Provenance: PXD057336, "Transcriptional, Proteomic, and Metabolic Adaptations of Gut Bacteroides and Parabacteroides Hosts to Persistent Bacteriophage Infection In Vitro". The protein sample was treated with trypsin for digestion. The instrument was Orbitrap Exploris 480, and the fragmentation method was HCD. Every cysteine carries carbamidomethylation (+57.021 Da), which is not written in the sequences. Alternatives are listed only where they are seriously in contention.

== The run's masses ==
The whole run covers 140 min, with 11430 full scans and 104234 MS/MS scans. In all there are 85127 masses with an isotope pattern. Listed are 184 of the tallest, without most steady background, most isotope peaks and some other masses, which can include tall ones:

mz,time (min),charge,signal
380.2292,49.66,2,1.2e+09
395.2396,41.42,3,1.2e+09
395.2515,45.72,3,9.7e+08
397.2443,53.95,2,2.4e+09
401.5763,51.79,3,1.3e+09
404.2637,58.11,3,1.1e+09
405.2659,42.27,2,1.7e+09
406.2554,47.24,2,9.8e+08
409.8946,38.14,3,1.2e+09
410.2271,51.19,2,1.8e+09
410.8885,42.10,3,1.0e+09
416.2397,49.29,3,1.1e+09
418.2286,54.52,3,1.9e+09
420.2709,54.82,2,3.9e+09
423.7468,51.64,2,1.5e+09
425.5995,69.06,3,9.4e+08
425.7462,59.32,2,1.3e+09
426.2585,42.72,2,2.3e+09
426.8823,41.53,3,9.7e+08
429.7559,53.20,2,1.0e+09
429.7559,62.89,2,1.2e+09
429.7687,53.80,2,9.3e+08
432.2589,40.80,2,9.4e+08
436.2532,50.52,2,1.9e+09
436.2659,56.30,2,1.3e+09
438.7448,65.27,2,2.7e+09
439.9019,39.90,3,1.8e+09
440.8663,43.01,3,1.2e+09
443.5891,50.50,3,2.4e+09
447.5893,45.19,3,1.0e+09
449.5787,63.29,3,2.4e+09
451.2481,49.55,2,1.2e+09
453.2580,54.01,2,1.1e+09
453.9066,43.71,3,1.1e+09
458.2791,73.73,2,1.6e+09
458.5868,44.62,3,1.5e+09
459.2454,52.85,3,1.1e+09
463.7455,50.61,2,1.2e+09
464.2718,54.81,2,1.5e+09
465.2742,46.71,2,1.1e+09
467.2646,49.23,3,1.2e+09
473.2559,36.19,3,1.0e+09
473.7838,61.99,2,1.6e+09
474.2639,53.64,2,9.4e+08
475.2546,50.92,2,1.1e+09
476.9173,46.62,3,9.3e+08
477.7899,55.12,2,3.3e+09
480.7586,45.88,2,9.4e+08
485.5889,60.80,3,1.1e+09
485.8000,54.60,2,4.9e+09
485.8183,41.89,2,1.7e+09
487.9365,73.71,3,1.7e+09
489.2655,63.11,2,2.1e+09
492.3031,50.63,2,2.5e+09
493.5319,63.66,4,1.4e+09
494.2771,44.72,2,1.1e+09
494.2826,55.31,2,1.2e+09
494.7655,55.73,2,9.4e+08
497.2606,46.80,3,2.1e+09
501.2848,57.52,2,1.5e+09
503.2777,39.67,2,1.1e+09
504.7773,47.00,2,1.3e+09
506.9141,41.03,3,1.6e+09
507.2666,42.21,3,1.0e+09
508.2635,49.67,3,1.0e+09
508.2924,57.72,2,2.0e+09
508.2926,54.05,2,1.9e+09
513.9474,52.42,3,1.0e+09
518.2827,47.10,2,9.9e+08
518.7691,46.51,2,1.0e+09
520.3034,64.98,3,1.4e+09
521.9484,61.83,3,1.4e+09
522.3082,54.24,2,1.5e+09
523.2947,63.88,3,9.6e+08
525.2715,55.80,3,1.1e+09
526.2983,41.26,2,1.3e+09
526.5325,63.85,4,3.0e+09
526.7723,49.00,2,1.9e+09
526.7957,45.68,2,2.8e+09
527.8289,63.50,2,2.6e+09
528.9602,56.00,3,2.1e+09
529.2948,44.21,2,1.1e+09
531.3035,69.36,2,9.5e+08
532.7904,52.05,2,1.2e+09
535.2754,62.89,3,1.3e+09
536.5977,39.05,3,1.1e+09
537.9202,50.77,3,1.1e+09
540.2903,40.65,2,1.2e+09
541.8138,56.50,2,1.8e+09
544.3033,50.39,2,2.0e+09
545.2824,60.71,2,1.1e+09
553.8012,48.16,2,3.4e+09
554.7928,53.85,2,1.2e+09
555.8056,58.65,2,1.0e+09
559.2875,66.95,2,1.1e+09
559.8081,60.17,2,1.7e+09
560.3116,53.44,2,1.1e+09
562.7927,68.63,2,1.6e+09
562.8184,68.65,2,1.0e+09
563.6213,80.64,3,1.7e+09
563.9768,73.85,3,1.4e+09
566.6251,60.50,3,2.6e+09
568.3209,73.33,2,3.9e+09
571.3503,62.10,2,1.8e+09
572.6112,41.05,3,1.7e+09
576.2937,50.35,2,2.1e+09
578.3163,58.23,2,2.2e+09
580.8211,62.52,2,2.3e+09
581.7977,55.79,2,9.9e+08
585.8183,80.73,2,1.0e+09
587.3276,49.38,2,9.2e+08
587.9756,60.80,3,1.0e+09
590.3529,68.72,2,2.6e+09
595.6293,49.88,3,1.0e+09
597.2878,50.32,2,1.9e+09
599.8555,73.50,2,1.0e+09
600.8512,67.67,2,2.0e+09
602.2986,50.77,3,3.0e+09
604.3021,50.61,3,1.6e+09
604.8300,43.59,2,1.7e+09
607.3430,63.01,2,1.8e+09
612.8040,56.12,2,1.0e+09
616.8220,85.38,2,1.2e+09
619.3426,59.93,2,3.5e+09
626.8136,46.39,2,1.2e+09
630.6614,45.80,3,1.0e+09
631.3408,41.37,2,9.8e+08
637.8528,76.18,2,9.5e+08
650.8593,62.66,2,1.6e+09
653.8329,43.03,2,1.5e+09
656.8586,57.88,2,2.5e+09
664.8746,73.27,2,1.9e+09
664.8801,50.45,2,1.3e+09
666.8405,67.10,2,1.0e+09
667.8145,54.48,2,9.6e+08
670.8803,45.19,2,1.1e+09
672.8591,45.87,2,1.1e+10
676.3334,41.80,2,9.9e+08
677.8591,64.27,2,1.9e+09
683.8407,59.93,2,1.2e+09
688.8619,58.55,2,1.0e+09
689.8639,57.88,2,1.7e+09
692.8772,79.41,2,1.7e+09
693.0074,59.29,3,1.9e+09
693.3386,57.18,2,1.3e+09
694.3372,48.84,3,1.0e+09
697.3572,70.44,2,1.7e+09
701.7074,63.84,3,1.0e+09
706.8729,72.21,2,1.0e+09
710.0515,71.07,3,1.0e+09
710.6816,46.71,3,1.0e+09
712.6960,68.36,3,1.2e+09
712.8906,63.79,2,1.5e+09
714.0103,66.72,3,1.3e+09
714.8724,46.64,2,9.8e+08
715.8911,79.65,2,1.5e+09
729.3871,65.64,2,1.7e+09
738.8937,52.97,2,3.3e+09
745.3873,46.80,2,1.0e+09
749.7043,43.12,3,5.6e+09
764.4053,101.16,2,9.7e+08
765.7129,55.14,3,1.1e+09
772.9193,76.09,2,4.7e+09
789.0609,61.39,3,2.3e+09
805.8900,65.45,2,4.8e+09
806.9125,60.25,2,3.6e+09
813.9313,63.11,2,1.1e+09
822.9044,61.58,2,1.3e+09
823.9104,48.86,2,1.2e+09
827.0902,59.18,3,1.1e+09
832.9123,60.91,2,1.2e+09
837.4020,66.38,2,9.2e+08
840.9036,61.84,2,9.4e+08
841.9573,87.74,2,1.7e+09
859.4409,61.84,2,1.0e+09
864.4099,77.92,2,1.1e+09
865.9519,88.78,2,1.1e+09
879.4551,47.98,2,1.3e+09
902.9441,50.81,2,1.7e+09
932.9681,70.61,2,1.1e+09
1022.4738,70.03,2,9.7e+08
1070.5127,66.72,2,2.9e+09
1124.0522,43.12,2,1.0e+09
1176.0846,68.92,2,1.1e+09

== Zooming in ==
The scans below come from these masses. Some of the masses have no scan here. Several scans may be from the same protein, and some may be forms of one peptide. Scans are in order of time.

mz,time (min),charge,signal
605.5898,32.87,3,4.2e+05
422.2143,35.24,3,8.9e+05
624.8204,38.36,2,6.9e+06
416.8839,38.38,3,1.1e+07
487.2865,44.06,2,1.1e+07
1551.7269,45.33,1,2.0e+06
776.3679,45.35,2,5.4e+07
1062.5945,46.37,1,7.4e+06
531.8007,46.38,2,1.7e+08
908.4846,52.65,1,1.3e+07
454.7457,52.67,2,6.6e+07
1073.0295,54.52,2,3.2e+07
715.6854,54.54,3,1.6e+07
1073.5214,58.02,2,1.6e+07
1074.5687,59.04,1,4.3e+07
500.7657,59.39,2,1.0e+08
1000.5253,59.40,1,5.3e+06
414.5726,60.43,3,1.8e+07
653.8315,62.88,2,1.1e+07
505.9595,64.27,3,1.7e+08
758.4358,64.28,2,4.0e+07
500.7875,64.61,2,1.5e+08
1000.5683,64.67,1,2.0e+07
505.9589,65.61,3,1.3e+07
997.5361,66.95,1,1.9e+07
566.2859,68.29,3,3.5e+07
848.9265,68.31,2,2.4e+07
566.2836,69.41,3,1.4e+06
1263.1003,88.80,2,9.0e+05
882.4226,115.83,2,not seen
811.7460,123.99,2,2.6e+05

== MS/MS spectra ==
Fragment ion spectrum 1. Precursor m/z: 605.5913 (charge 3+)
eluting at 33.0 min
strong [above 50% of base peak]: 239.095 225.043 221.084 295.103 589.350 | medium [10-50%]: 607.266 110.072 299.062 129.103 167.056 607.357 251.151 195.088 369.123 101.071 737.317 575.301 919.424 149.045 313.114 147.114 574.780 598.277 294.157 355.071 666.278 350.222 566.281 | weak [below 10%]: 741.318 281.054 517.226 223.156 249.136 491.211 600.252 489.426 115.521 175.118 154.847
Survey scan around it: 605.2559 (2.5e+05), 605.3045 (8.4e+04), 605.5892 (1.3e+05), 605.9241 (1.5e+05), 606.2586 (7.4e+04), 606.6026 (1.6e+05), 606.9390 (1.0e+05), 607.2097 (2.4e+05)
Best match: no peptide assigned

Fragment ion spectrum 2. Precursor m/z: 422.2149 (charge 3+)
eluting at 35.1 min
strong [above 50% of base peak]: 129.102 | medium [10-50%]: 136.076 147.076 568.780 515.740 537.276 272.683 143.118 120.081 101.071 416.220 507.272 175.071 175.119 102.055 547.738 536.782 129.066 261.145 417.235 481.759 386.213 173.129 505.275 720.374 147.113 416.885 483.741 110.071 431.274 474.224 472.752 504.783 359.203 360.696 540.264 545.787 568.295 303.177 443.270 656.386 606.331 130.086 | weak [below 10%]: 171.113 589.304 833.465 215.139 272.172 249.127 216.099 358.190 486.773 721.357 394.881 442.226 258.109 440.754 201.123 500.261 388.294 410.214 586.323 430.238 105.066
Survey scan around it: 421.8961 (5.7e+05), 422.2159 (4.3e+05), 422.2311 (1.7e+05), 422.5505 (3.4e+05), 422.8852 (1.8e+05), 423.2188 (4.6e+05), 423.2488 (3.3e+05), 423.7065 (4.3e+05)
Best match: SSQEINVGM[+15.9949]KR (near certain)
Source protein: Fibrobacter succinogenes major paralogous domain-containing protein (DWX27_07370, A0A412PB09, Bacteroides intestinalis)
Interpreted peaks:
mz,ion
147.076,a2+
537.276,y9-NH3++
101.071,imm Q
507.272,y4+
175.071,b2+
175.119,y1+
102.055,imm E
536.782,y9-H2O++
417.235,y7++
481.759,y8++
720.374,y6+
472.752,y8-H2O++
360.696,y6++
545.787,y9++
443.270,y4-CH4SO+
656.386,y6-CH4SO+
606.331,y5+
589.304,y10++
833.465,y7+

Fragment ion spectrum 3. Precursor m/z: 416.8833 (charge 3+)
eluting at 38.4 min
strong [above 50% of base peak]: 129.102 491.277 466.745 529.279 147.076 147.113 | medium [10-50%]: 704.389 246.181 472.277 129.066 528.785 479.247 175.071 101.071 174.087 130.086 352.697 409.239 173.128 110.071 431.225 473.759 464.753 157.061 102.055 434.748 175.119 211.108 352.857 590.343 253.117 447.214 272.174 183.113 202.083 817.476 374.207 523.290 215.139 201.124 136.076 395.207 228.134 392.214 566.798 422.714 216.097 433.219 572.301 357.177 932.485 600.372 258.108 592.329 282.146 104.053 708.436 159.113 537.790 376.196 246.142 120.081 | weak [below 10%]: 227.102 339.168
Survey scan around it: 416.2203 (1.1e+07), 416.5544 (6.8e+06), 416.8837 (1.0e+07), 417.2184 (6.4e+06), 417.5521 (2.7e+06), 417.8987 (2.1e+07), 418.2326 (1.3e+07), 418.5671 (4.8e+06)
Compared with scan 2, the neutral mass is about 15.99 Da lighter. Recurring here: that scan's b2+ and y1+. Shifted by that mass, divided by the ion's charge: that scan's y4+ to 491.277, y5+ to 590.343, y6+ to 704.389, y6++ to 352.697, y7+ to 817.476.
Best match: SSQEINVGMKR (near certain)
Source protein: Fibrobacter succinogenes major paralogous domain-containing protein (DWX27_07370, A0A412PB09, Bacteroides intestinalis)
Interpreted peaks:
mz,ion
491.277,y4+
529.279,y9-NH3++
147.076,a2+
704.389,y6+
528.785,y9-H2O++
175.071,b2+
101.071,imm Q
352.697,y6++
409.239,y7++
473.759,y8++
464.753,y8-H2O++
157.061,b2-H2O+
102.055,imm E
175.119,y1+
590.343,y5+
817.476,y7+
572.301,y10-H2O++
357.177,internal-EIN
104.053,imm M
537.790,y9++
246.142,y4++
339.168,internal-EIN-H2O

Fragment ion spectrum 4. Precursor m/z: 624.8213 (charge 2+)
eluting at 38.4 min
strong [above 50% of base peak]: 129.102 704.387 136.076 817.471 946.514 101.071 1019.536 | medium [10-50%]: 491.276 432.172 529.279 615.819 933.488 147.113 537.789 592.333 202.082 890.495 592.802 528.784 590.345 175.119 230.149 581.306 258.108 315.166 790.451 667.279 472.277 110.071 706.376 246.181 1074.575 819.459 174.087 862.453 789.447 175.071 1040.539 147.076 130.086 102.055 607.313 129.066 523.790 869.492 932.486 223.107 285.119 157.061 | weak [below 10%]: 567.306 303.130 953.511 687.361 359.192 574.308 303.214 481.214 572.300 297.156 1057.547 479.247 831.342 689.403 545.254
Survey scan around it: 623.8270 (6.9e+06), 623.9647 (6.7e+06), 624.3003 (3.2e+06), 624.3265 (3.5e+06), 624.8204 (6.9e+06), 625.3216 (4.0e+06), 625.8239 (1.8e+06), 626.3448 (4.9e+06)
The same neutral mass as scan 3, at another charge and at about the same time. The peaks in common include that scan's b2+, y1+, y4+, y5+, y6+, y7+ and y9++.
Best match: SSQEINVGMKR (near certain)
Source protein: Fibrobacter succinogenes major paralogous domain-containing protein (DWX27_07370, A0A412PB09, Bacteroides intestinalis)
Interpreted peaks:
mz,ion
704.387,y6+
817.471,y7+
946.514,y8+
101.071,imm Q
491.276,y4+
432.172,b4+
529.279,y9-NH3++
615.819,prec-H2O++
537.789,y9++
528.784,y9-H2O++
590.345,y5+
175.119,y1+
581.306,y10++
258.108,internal-QE
1074.575,y9+
175.071,b2+
147.076,a2+
102.055,imm E
285.119,b3-H2O+
157.061,b2-H2O+
303.130,b3+
687.361,y6-NH3+
303.214,y2+
572.300,y10-H2O++
1057.547,y9-NH3+
545.254,b5+
Another precursor seems to contribute: TKEALNLSASSK (2+), giving y1+ 147.113, b2+ 230.149, b3+ 359.192, y5+ 479.247, y6+ 592.333, y7+ 706.376, y8+ 819.459, y9+ 890.495, y10+ 1019.536

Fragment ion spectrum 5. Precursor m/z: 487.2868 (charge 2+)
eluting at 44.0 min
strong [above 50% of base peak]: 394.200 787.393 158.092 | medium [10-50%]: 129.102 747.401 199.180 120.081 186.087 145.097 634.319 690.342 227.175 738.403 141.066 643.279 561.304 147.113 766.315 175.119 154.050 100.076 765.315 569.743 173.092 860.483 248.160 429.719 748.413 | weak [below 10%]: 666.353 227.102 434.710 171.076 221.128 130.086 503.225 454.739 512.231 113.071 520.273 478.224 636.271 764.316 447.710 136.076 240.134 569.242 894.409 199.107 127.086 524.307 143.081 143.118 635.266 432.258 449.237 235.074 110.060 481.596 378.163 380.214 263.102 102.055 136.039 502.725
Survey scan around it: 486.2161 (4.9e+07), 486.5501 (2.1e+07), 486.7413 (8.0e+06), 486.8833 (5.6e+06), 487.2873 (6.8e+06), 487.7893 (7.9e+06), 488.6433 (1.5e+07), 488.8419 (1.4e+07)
Best match: ILLNASQSK (near certain)
Source protein: Fibrobacter succinogenes major paralogous domain-containing protein (DWX27_07370, A0A412PB09, Bacteroides intestinalis)
Interpreted peaks:
mz,ion
129.102,y1-H2O+
747.401,y7+
199.180,a2+
634.319,y6+
227.175,b2+
147.113,y1+
860.483,y8+
130.086,y1-NH3+
520.273,y5+
449.237,y4+

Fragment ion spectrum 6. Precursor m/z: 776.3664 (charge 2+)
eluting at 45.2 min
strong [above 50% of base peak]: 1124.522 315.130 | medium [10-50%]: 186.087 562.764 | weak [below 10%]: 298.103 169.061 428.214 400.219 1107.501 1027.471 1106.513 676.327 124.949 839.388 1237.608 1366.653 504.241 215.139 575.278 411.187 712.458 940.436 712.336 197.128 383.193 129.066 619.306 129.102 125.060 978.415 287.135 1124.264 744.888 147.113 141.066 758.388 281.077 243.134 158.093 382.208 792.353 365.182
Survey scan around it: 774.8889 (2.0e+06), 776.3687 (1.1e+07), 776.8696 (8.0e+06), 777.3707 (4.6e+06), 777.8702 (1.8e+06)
Best match: GQEIPSTYTAGNGEK (near certain)
Source protein: Fibrobacter succinogenes major paralogous domain-containing protein (DWX27_07370, A0A412PB09, Bacteroides intestinalis)
Interpreted peaks:
mz,ion
1124.522,y11+
315.130,b3+
186.087,b2+
562.764,y11++
298.103,b3-NH3+
169.061,b2-NH3+
428.214,b4+
400.219,a4+
1107.501,y11-NH3+
1027.471,y10+
1106.513,y11-H2O+
676.327,y7+
839.388,y8+
1237.608,y12+
1366.653,y13+
504.241,y5+
215.139,internal-EI-CO
575.278,y6+
411.187,b4-NH3+
940.436,y9+
129.066,internal-AG
619.306,y12++
129.102,y1-H2O+
287.135,a3+
147.113,y1+
243.134,internal-EI
158.093,a2+

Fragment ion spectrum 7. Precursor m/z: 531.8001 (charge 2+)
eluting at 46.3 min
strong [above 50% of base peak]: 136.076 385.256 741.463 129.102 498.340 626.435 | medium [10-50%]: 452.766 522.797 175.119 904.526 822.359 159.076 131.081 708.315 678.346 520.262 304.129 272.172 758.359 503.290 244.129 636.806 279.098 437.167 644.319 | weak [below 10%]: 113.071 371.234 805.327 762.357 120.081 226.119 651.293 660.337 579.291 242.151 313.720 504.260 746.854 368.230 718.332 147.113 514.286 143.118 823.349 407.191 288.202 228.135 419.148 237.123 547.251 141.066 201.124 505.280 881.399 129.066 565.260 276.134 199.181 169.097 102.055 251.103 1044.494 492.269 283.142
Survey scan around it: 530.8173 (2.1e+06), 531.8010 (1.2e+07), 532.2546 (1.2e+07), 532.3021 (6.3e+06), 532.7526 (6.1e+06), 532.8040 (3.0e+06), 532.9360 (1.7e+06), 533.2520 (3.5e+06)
Best match: GTYDKIPIR (near certain)
Source protein: Fibrobacter succinogenes major paralogous domain-containing protein (DWX27_07370, A0A412PB09, Bacteroides intestinalis)
Interpreted peaks:
mz,ion
136.076,imm Y
385.256,y3+
741.463,y6+
498.340,y4+
626.435,y5+
452.766,y7++
522.797,prec-H2O++
175.119,y1+
904.526,y7+
159.076,b2+
131.081,a2+
678.346,b6+
304.129,b3-H2O+
503.290,y8++
244.129,internal-DK
279.098,internal-YD
437.167,b4+
371.234,y6++
660.337,b6-H2O+
313.720,y5++
368.230,y3-NH3+
407.191,internal-YDK
288.202,y2+
547.251,b5-H2O+
141.066,b2-H2O+
565.260,b5+
251.103,internal-YD-CO
Another precursor seems to contribute: AGLNGM[+15.9949]TMPR (2+), giving b2+ 129.066, b3+ 242.151, y2+ 272.172, y4+ 504.260, y5+ 651.293, y6+ 708.315, y7+ 822.359

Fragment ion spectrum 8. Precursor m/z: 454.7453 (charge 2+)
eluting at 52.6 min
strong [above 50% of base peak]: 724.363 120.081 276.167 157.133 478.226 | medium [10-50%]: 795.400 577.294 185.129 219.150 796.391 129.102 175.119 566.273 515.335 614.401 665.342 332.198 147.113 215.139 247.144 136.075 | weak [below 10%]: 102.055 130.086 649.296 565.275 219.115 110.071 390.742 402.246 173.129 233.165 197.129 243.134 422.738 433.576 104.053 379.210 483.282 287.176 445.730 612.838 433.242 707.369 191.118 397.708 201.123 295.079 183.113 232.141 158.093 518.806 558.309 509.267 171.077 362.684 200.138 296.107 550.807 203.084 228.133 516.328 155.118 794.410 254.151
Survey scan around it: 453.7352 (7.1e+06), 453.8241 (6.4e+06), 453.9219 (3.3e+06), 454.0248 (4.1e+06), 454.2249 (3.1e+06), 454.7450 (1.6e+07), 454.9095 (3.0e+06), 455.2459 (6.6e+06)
Best match: LAFVSDTR (near certain)
Source protein: Fibrobacter succinogenes major paralogous domain-containing protein (DWX27_07370, A0A412PB09, Bacteroides intestinalis)
Interpreted peaks:
mz,ion
724.363,y6+
120.081,imm F
276.167,y2+
157.133,a2+
478.226,y4+
795.400,y7+
577.294,y5+
185.129,b2+
219.150,internal-FV-CO
175.119,y1+
332.198,b3+
247.144,internal-FV
219.115,internal-AF
191.118,internal-AF-CO
158.093,y1-NH3+
362.684,y6++

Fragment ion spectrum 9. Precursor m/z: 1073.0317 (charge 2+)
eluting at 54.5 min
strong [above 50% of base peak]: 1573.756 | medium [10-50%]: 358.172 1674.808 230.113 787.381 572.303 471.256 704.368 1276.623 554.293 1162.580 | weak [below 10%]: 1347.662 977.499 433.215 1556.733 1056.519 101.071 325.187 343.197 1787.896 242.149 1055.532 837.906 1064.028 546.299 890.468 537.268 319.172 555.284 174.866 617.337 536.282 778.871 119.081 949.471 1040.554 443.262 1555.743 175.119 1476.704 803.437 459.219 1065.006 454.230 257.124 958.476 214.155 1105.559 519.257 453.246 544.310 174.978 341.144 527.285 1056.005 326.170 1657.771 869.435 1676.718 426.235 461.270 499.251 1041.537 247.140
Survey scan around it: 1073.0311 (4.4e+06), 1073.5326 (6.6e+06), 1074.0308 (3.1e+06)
Best match: TQQLTPEANGQSSVSALNGSR (near certain)
Source protein: Fibrobacter succinogenes major paralogous domain-containing protein (DWX27_07370, A0A412PB09, Bacteroides intestinalis)
Interpreted peaks:
mz,ion
1573.756,y16+
358.172,b3+
1674.808,y17+
230.113,b2+
787.381,y16++
572.303,b5+
471.256,b4+
704.368,y7+
1276.623,y13+
554.293,b5-H2O+
1162.580,y12+
1347.662,y14+
977.499,y10+
433.215,y4+
1556.733,y16-NH3+
101.071,imm Q
325.187,internal-QLT-H2O
343.197,internal-QLT
1787.896,y18+
242.149,internal-QL
837.906,y17++
1064.028,prec-H2O++
546.299,y5+
890.468,y9+
319.172,y3+
617.337,y6+
778.871,y16-NH3++
949.471,y19-H2O++
443.262,a4+
1555.743,y16-H2O+
175.119,y1+
1476.704,y15+
803.437,y8+
454.230,b4-NH3+
257.124,internal-QQ
958.476,y19++
214.155,internal-QL-CO
1105.559,y11+
453.246,b4-H2O+
544.310,a5+
341.144,b3-NH3+
1657.771,y17-NH3+
869.435,b8+

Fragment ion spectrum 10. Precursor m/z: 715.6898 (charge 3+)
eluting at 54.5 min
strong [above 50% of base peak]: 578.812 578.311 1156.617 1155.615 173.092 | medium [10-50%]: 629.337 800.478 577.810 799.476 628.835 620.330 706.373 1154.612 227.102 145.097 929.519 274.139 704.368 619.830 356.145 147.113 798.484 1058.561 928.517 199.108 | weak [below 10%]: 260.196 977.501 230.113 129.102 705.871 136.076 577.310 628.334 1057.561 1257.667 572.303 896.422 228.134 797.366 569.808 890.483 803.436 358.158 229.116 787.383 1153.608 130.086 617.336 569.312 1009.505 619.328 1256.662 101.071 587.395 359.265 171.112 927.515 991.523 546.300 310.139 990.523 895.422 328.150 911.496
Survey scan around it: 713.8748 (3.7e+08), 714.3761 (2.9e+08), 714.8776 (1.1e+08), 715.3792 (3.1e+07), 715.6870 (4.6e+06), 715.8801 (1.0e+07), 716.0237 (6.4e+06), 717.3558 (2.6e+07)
Same neutral mass as scan 9, at another charge and at about the same time. Shared peaks include that scan's b2+, b5+, y5+, y6+, y7+, y8+, y10+ and y16++.
Best match: TQQLTPEANGQSSVSALNGSR (very likely)
Source protein: Fibrobacter succinogenes major paralogous domain-containing protein (DWX27_07370, A0A412PB09, Bacteroides intestinalis)
Interpreted peaks:
mz,ion
704.368,y7+
977.501,y10+
230.113,b2+
572.303,b5+
803.436,y8+
787.383,y16++
617.336,y6+
101.071,imm Q
546.300,y5+

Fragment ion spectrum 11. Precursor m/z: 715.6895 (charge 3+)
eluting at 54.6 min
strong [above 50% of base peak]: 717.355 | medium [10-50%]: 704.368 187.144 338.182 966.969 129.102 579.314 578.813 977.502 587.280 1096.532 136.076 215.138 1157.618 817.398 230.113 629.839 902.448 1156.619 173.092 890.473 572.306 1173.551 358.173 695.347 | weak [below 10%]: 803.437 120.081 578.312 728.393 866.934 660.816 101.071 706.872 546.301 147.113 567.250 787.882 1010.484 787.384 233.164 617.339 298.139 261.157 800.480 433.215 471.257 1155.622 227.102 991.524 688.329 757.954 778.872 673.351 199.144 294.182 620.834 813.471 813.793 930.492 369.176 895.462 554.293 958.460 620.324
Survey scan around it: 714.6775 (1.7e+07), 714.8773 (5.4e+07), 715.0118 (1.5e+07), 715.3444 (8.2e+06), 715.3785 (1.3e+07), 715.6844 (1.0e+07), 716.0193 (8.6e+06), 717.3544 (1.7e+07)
The same precursor as scan 10 and at about the same time. Recurring here: that scan's b2+, b5+, y5+, y6+, y7+, y8+, y10+ and y16++.
Best match: TQQLTPEANGQSSVSALNGSR (near certain)
Source protein: Fibrobacter succinogenes major paralogous domain-containing protein (DWX27_07370, A0A412PB09, Bacteroides intestinalis)
Interpreted peaks:
mz,ion
704.368,y7+
977.502,y10+
230.113,b2+
890.473,y9+
572.306,b5+
358.173,b3+
803.437,y8+
101.071,imm Q
546.301,y5+
787.882,y16++ iso1
787.384,y16++
617.339,y6+
298.139,internal-PEA
433.215,y4+
471.257,b4+
778.872,y16-NH3++
554.293,b5-H2O+

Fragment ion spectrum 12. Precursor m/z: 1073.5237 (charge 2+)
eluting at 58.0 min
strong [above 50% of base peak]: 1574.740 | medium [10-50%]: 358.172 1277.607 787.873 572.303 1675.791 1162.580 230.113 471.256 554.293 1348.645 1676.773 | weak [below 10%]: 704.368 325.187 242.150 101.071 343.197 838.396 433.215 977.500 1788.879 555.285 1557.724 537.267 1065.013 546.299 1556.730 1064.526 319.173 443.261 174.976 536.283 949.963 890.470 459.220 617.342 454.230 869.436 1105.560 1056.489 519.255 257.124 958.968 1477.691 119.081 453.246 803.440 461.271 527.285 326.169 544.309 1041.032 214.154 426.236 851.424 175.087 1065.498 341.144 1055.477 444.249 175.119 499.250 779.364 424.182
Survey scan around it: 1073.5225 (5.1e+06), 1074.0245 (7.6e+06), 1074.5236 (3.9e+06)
Against scan 9, the neutral mass is about 0.98 Da heavier. Shared peaks include scan 9's y5+, y6+, y7+, y8+, y9+, y10+, y11+ and y12+. Moved by the same mass, divided by the ion's charge: that scan's y13+ to 1277.607, y14+ to 1348.645, y15+ to 1477.691, y16+ to 1574.740, y16++ to 787.873.
Best match: TQQLTPEAN[+0.9840]GQSSVSALNGSR (near certain)
Source protein: Fibrobacter succinogenes major paralogous domain-containing protein (DWX27_07370, A0A412PB09, Bacteroides intestinalis)
Interpreted peaks:
mz,ion
1574.740,y16+
358.172,b3+
1277.607,y13+
787.873,y16++
572.303,b5+
1675.791,y17+
1162.580,y12+
230.113,b2+
471.256,b4+
554.293,b5-H2O+
1348.645,y14+
704.368,y7+
325.187,internal-QLT-H2O
242.150,internal-QL
101.071,imm Q
343.197,internal-QLT
838.396,y17++
433.215,y4+
977.500,y10+
1788.879,y18+
1557.724,y16-NH3+
1065.013,prec-NH3++
546.299,y5+
1556.730,y16-H2O+
1064.526,prec-H2O++
319.173,y3+
443.261,a4+
949.963,y19-H2O++
890.470,y9+
617.342,y6+
454.230,b4-NH3+
869.436,b8+
1105.560,y11+
257.124,internal-QQ
958.968,y19++
1477.691,y15+
453.246,b4-H2O+
803.440,y8+
544.309,a5+
214.154,internal-QL-CO
851.424,b8-H2O+
341.144,b3-NH3+
175.119,y1+
779.364,y16-NH3++

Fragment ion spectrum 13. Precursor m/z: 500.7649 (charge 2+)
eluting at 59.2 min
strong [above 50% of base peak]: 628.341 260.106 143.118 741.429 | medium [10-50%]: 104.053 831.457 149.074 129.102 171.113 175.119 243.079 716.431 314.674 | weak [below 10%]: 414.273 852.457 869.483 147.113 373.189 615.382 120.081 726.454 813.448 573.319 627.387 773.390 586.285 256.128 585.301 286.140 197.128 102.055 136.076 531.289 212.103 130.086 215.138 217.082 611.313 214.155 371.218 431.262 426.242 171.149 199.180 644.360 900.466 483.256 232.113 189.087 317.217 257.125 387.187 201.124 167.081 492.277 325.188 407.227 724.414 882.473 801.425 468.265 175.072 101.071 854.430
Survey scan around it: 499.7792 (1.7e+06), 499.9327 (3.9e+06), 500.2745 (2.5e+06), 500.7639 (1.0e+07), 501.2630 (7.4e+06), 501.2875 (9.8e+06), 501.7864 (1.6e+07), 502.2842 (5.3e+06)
Best match: MQLPNIER (near certain)
Source protein: Fibrobacter succinogenes major paralogous domain-containing protein (DWX27_07370, A0A412PB09, Bacteroides intestinalis)
Interpreted peaks:
mz,ion
628.341,y5+
260.106,b2+
741.429,y6+
104.053,imm M
175.119,y1+
243.079,b2-NH3+
314.674,y5++
852.457,y7-NH3+
869.483,y7+
373.189,b3+
102.055,imm E
531.289,y4+
212.103,internal-PN
611.313,y5-NH3+
371.218,y6++
426.242,y7-H2O++
232.113,a2+
325.188,internal-LPN
101.071,imm Q
Another precursor seems to contribute: GIDTLANAVK (2+), giving y1+ 147.113, b2+ 171.113, b3+ 286.140, y3+ 317.217, b4+ 387.187, y4+ 431.262, y6+ 615.382, y7+ 716.431, y8+ 831.457

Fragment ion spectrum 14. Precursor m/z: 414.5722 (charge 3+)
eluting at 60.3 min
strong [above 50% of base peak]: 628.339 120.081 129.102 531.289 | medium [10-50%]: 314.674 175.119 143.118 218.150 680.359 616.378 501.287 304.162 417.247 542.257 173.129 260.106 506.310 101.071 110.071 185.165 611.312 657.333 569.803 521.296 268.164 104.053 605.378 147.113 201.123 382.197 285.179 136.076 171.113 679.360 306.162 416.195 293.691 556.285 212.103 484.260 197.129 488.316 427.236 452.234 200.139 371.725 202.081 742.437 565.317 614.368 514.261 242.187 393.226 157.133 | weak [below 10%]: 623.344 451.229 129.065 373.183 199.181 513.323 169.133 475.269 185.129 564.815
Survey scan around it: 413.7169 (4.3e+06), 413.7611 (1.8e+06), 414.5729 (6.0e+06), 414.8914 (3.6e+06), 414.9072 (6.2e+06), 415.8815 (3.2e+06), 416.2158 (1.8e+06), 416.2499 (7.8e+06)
Compared with scan 13, this peptide measures about 241.18 Da heavier. Shared peaks include that scan's y1+, y4+, y5+ and y5++. Shifted by that mass: scan 13's b2+ to 501.287 (b4+ here), b3+ to 614.368 (b5+ here).
Best match: LKMQLPNIER (near certain)
Source protein: Fibrobacter succinogenes major paralogous domain-containing protein (DWX27_07370, A0A412PB09, Bacteroides intestinalis)
Interpreted peaks:
mz,ion
628.339,y5+
531.289,y4+
314.674,y5++
175.119,y1+
501.287,b4+
304.162,y2+
417.247,y3+
101.071,imm Q
611.312,y5-NH3+
104.053,imm M
306.162,y5-NH3++
484.260,b4-NH3+
565.317,y9++ iso1
614.368,b5+
514.261,y4-NH3+
242.187,b2+
564.815,y9++

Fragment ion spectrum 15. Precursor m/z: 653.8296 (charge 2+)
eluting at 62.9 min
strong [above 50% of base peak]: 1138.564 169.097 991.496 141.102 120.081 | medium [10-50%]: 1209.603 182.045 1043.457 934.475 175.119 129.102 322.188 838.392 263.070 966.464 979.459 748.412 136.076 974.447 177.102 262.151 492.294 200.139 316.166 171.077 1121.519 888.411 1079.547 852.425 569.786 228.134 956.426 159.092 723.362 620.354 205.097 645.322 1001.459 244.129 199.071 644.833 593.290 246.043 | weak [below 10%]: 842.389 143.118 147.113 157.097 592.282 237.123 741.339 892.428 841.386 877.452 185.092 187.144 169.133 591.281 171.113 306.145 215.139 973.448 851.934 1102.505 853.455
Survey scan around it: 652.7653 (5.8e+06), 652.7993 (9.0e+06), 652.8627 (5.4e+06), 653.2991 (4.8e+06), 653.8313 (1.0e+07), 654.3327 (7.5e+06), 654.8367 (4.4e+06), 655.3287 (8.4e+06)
Best match: PAFGGEQQGIFR (near certain)
Source protein: Fibrobacter succinogenes major paralogous domain-containing protein (DWX27_07370, A0A412PB09, Bacteroides intestinalis)
Interpreted peaks:
mz,ion
1138.564,y10+
169.097,b2+
991.496,y9+
141.102,a2+
120.081,imm F
1209.603,y11+
934.475,y8+
175.119,y1+
322.188,y2+
748.412,y6+
177.102,internal-FG-CO
492.294,y4+
316.166,b3+
569.786,y10++
620.354,y5+
205.097,internal-FG
645.322,prec-NH3++
143.118,internal-GI-CO
877.452,y7+
171.113,internal-GI

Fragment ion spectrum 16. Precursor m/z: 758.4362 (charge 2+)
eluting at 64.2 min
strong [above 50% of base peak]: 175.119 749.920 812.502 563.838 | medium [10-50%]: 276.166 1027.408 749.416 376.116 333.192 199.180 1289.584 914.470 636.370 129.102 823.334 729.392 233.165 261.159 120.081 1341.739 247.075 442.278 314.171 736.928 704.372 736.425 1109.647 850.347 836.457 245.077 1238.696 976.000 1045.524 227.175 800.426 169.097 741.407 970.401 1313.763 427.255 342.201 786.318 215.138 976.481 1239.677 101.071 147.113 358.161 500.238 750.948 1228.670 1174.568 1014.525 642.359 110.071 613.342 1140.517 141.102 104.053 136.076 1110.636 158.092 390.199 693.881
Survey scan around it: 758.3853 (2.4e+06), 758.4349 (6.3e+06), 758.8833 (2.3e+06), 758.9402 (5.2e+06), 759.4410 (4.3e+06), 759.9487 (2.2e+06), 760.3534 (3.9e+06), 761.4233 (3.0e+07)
Best match: IFESARPVNITLR (near certain)
Source protein: Fibrobacter succinogenes major paralogous domain-containing protein (DWX27_07370, A0A412PB09, Bacteroides intestinalis)
Interpreted peaks:
mz,ion
175.119,y1+
749.920,prec-NH3++
812.502,y7+
563.838,y10++
233.165,a2+
261.159,b2+
120.081,imm F
1341.739,b12+
704.372,b6+
1109.647,y10-NH3+
1238.696,y11-NH3+
1313.763,a12+
1228.670,b11+
1014.525,b9+
158.092,y1-NH3+
390.199,b3+

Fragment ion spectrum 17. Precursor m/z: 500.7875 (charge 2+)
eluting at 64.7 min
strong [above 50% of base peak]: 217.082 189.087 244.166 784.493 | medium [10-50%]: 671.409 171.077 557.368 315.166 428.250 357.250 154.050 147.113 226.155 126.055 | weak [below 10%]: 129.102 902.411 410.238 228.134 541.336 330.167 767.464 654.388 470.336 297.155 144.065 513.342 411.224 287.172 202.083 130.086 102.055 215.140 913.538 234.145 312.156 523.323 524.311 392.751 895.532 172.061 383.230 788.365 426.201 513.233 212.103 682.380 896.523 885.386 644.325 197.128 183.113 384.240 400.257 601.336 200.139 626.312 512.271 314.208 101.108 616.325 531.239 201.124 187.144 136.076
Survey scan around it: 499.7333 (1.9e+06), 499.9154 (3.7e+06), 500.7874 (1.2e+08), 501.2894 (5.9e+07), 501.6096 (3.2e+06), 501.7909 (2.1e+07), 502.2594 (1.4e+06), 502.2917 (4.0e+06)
Best match: SELNSLLPK (near certain)
Source protein: Fibrobacter succinogenes major paralogous domain-containing protein (DWX27_07370, A0A412PB09, Bacteroides intestinalis)
Interpreted peaks:
mz,ion
217.082,b2+
189.087,a2+
244.166,y2+
784.493,y7+
671.409,y6+
557.368,y5+
315.166,internal-LNS
428.250,internal-LNSL
357.250,y3+
147.113,y1+
226.155,y2-H2O+
129.102,y1-H2O+
228.134,internal-LN
330.167,b3+
767.464,y7-NH3+
654.388,y6-NH3+
470.336,y4+
297.155,internal-LNS-H2O
202.083,internal-NS
130.086,y1-NH3+
102.055,imm E
913.538,y8+
312.156,b3-H2O+
392.751,y7++
895.532,y8-H2O+
426.201,b4-H2O+
513.233,b5-H2O+
644.325,b6+
183.113,internal-SL-H2O
384.240,y7-NH3++
200.139,internal-LN-CO
626.312,b6-H2O+
314.208,internal-SLL
101.108,imm K
531.239,b5+
201.124,internal-SL

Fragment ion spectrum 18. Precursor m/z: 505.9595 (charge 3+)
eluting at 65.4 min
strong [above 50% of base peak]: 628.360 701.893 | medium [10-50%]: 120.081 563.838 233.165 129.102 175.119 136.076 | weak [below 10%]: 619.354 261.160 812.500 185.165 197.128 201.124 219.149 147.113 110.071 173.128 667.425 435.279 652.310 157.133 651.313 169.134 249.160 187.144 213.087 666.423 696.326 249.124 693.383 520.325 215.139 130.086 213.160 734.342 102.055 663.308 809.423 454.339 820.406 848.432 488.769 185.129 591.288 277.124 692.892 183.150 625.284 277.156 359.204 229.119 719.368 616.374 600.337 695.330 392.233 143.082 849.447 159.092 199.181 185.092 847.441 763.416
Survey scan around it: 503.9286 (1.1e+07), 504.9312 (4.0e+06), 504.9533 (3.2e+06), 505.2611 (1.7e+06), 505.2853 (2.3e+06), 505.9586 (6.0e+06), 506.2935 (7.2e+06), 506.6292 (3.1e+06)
Same neutral mass as scan 16, at another charge. Shared peaks include scan 16's b2+, y1+, y7+ and y10++.
Best match: IFESARPVNITLR (near certain)
Source protein: Fibrobacter succinogenes major paralogous domain-containing protein (DWX27_07370, A0A412PB09, Bacteroides intestinalis)
Interpreted peaks:
mz,ion
628.360,y11++
701.893,y12++
120.081,imm F
563.838,y10++
233.165,a2+
175.119,y1+
619.354,y11-H2O++
261.160,b2+
812.500,y7+
197.128,internal-PV
169.134,internal-PV-CO
187.144,internal-IT-CO
693.383,y12-NH3++
520.325,y9++
215.139,internal-IT
102.055,imm E
692.892,y12-H2O++
616.374,y5+

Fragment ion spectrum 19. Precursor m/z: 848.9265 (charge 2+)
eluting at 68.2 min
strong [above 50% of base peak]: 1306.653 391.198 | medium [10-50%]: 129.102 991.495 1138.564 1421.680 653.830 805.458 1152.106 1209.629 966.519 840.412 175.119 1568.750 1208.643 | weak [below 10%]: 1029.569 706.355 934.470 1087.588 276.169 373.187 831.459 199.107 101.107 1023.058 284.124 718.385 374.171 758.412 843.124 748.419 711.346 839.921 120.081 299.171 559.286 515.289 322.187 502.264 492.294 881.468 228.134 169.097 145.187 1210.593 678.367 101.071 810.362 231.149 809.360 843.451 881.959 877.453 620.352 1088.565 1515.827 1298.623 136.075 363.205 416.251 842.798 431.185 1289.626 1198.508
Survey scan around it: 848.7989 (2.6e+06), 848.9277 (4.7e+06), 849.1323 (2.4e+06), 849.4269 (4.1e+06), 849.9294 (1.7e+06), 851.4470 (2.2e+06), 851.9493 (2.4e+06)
Compared with scan 15, the neutral mass is about 390.19 Da heavier. The peaks in common include scan 15's y1+, y2+, y4+, y5+, y7+, y8+, y9+ and y10+. Shifted by that mass: scan 15's b2+ to 559.286 (b5+ here), b3+ to 706.355 (b6+ here).
Best match: KFDPAFGGEQQGIFR (near certain)
Source protein: Fibrobacter succinogenes major paralogous domain-containing protein (DWX27_07370, A0A412PB09, Bacteroides intestinalis)
Interpreted peaks:
mz,ion
1306.653,y12+
391.198,b3+
991.495,y9+
1138.564,y10+
1421.680,y13+
653.830,y12++
840.412,prec-NH3++
175.119,y1+
1568.750,y14+
706.355,b6+
934.470,y8+
276.169,b2+
373.187,b3-H2O+
101.107,a1+
284.124,internal-DPA
374.171,b3-NH3+
711.346,y13++
839.921,prec-H2O++
120.081,imm F
299.171,internal-QGI
559.286,b5+
322.187,y2+
492.294,y4+
169.097,internal-PA
101.071,imm Q
877.453,y7+
620.352,y5+
363.205,a3+
1289.626,y12-NH3+

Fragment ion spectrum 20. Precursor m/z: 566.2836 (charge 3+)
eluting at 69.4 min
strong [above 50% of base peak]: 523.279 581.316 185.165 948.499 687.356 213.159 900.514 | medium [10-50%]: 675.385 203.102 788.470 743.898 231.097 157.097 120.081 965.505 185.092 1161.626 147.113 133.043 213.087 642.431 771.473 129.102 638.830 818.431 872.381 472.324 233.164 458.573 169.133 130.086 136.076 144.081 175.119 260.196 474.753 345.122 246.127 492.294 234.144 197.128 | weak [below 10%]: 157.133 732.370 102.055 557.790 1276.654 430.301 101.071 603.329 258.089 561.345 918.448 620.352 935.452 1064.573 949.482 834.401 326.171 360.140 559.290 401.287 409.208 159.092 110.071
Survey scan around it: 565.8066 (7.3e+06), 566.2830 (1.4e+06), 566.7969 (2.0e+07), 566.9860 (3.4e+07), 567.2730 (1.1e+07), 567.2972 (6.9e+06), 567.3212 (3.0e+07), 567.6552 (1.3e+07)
The same neutral mass as scan 19, in a different charge state. The peaks in common include scan 19's b5+, y1+, y4+ and y5+.
Best match: KFDPAFGGEQQGIFR (very likely)
Source protein: Fibrobacter succinogenes major paralogous domain-containing protein (DWX27_07370, A0A412PB09, Bacteroides intestinalis)
Interpreted peaks:
mz,ion
120.081,imm F
175.119,y1+
492.294,y4+
102.055,imm E
101.071,imm Q
603.329,y5-NH3+
620.352,y5+
559.290,b5+
Another precursor seems to contribute: SPCINMGLLK (2+), giving y1+ 147.113, b2+ 185.092, y2+ 260.196, b3+ 345.122, y4+ 430.301, y5+ 561.345, y6+ 675.385, y7+ 788.470, y8+ 948.499

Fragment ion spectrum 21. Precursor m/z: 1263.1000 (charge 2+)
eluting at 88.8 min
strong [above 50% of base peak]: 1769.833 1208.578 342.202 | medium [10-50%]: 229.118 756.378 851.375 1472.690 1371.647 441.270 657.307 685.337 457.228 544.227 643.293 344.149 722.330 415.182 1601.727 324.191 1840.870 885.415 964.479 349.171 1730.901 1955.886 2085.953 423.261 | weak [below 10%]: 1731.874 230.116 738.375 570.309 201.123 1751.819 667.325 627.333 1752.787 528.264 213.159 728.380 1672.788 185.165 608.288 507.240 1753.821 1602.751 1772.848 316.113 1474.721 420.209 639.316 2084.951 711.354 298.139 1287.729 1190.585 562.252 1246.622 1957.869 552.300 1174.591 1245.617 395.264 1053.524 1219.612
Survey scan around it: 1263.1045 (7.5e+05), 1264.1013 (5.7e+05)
Best match: EVIVEDAPAETYPFIENTSASDK (near certain)
Source protein: Fibrobacter succinogenes major paralogous domain-containing protein (DWX27_07370, A0A412PB09, Bacteroides intestinalis)
Interpreted peaks:
mz,ion
1769.833,y16+
1208.578,y11+
342.202,b3+
229.118,b2+
756.378,b7+
851.375,y8+
1472.690,y13+
1371.647,y12+
441.270,b4+
685.337,b6+
457.228,internal-IVED
722.330,y7+
415.182,internal-VEDA
1601.727,y14+
324.191,b3-H2O+
1840.870,y17+
885.415,y16++
349.171,y3+
1955.886,y18+
423.261,b4-H2O+
570.309,b5+
201.123,a2+
1751.819,y16-H2O+
667.325,b6-H2O+
1752.787,y16-NH3+
213.159,internal-VI
728.380,a7+
185.165,internal-VI-CO
608.288,y6+
507.240,y5+
316.113,internal-EDA
420.209,y4+
298.139,internal-PAE
562.252,internal-PAETY
552.300,b5-H2O+

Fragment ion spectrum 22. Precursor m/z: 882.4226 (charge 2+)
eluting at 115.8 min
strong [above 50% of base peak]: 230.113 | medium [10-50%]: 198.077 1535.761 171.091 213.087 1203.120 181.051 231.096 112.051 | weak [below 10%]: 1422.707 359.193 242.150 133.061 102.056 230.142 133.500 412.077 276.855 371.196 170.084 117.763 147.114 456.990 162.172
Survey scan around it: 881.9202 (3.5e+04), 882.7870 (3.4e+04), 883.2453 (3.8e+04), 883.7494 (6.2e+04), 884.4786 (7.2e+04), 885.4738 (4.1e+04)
Best match: no peptide assigned

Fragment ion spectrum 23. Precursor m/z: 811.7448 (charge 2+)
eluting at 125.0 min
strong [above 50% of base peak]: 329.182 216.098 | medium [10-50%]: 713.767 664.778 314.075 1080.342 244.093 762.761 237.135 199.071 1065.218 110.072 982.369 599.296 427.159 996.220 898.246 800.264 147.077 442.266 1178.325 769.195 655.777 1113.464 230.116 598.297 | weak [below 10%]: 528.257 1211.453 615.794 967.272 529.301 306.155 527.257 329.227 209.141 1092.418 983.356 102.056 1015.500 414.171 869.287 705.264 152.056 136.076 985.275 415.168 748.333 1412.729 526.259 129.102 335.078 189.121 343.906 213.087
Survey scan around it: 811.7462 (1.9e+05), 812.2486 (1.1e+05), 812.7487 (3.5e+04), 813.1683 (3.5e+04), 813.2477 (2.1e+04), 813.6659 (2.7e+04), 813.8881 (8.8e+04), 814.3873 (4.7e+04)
Best match: none found

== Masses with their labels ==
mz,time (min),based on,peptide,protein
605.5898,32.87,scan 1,no label,-
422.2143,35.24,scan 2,SSQEINVGM[+15.9949]KR,Fibrobacter succinogenes major paralogous domain-containing protein (A0A412PB09)
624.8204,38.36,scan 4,SSQEINVGMKR,Fibrobacter succinogenes major paralogous domain-containing protein (A0A412PB09)
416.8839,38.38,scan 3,SSQEINVGMKR,Fibrobacter succinogenes major paralogous domain-containing protein (A0A412PB09)
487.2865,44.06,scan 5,ILLNASQSK,Fibrobacter succinogenes major paralogous domain-containing protein (A0A412PB09)
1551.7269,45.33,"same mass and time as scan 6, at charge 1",GQEIPSTYTAGNGEK,Fibrobacter succinogenes major paralogous domain-containing protein (A0A412PB09)
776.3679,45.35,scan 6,GQEIPSTYTAGNGEK,Fibrobacter succinogenes major paralogous domain-containing protein (A0A412PB09)
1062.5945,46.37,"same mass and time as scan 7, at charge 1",GTYDKIPIR,Fibrobacter succinogenes major paralogous domain-containing protein (A0A412PB09)
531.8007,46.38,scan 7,GTYDKIPIR,Fibrobacter succinogenes major paralogous domain-containing protein (A0A412PB09)
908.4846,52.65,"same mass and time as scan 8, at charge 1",LAFVSDTR,Fibrobacter succinogenes major paralogous domain-containing protein (A0A412PB09)
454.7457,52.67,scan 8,LAFVSDTR,Fibrobacter succinogenes major paralogous domain-containing protein (A0A412PB09)
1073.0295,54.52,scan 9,TQQLTPEANGQSSVSALNGSR,Fibrobacter succinogenes major paralogous domain-containing protein (A0A412PB09)
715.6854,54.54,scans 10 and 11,TQQLTPEANGQSSVSALNGSR,Fibrobacter succinogenes major paralogous domain-containing protein (A0A412PB09)
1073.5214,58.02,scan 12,TQQLTPEAN[+0.9840]GQSSVSALNGSR,Fibrobacter succinogenes major paralogous domain-containing protein (A0A412PB09)
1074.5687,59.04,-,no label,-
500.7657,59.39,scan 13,MQLPNIER,Fibrobacter succinogenes major paralogous domain-containing protein (A0A412PB09)
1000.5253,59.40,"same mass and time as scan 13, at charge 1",MQLPNIER,Fibrobacter succinogenes major paralogous domain-containing protein (A0A412PB09)
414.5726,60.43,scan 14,LKMQLPNIER,Fibrobacter succinogenes major paralogous domain-containing protein (A0A412PB09)
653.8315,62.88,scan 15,PAFGGEQQGIFR,Fibrobacter succinogenes major paralogous domain-containing protein (A0A412PB09)
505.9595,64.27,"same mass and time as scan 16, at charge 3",IFESARPVNITLR,Fibrobacter succinogenes major paralogous domain-containing protein (A0A412PB09)
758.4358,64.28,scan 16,IFESARPVNITLR,Fibrobacter succinogenes major paralogous domain-containing protein (A0A412PB09)
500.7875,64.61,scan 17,SELNSLLPK,Fibrobacter succinogenes major paralogous domain-containing protein (A0A412PB09)
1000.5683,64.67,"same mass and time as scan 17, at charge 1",SELNSLLPK,Fibrobacter succinogenes major paralogous domain-containing protein (A0A412PB09)
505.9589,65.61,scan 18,IFESARPVNITLR,Fibrobacter succinogenes major paralogous domain-containing protein (A0A412PB09)
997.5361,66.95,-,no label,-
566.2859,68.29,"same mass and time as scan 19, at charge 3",KFDPAFGGEQQGIFR,Fibrobacter succinogenes major paralogous domain-containing protein (A0A412PB09)
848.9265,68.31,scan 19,KFDPAFGGEQQGIFR,Fibrobacter succinogenes major paralogous domain-containing protein (A0A412PB09)
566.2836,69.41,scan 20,KFDPAFGGEQQGIFR,Fibrobacter succinogenes major paralogous domain-containing protein (A0A412PB09)
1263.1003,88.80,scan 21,EVIVEDAPAETYPFIENTSASDK,Fibrobacter succinogenes major paralogous domain-containing protein (A0A412PB09)
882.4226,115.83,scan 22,no label,-
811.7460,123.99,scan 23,no label,-

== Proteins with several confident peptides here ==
- Scans 2, 3, 4, 5, 6, 7, 8, 9, 10, 11, 12, 13, 14, 15, 16, 17, 18, 19, 20 and 21: 13 peptides of Fibrobacter succinogenes major paralogous domain-containing protein (DWX27_07370, A0A412PB09, Bacteroides intestinalis). These scans cover residues 71-91, 144-154, 173-195, 202-248, 288-296, 322-329 and 498-521 of its 628 residues.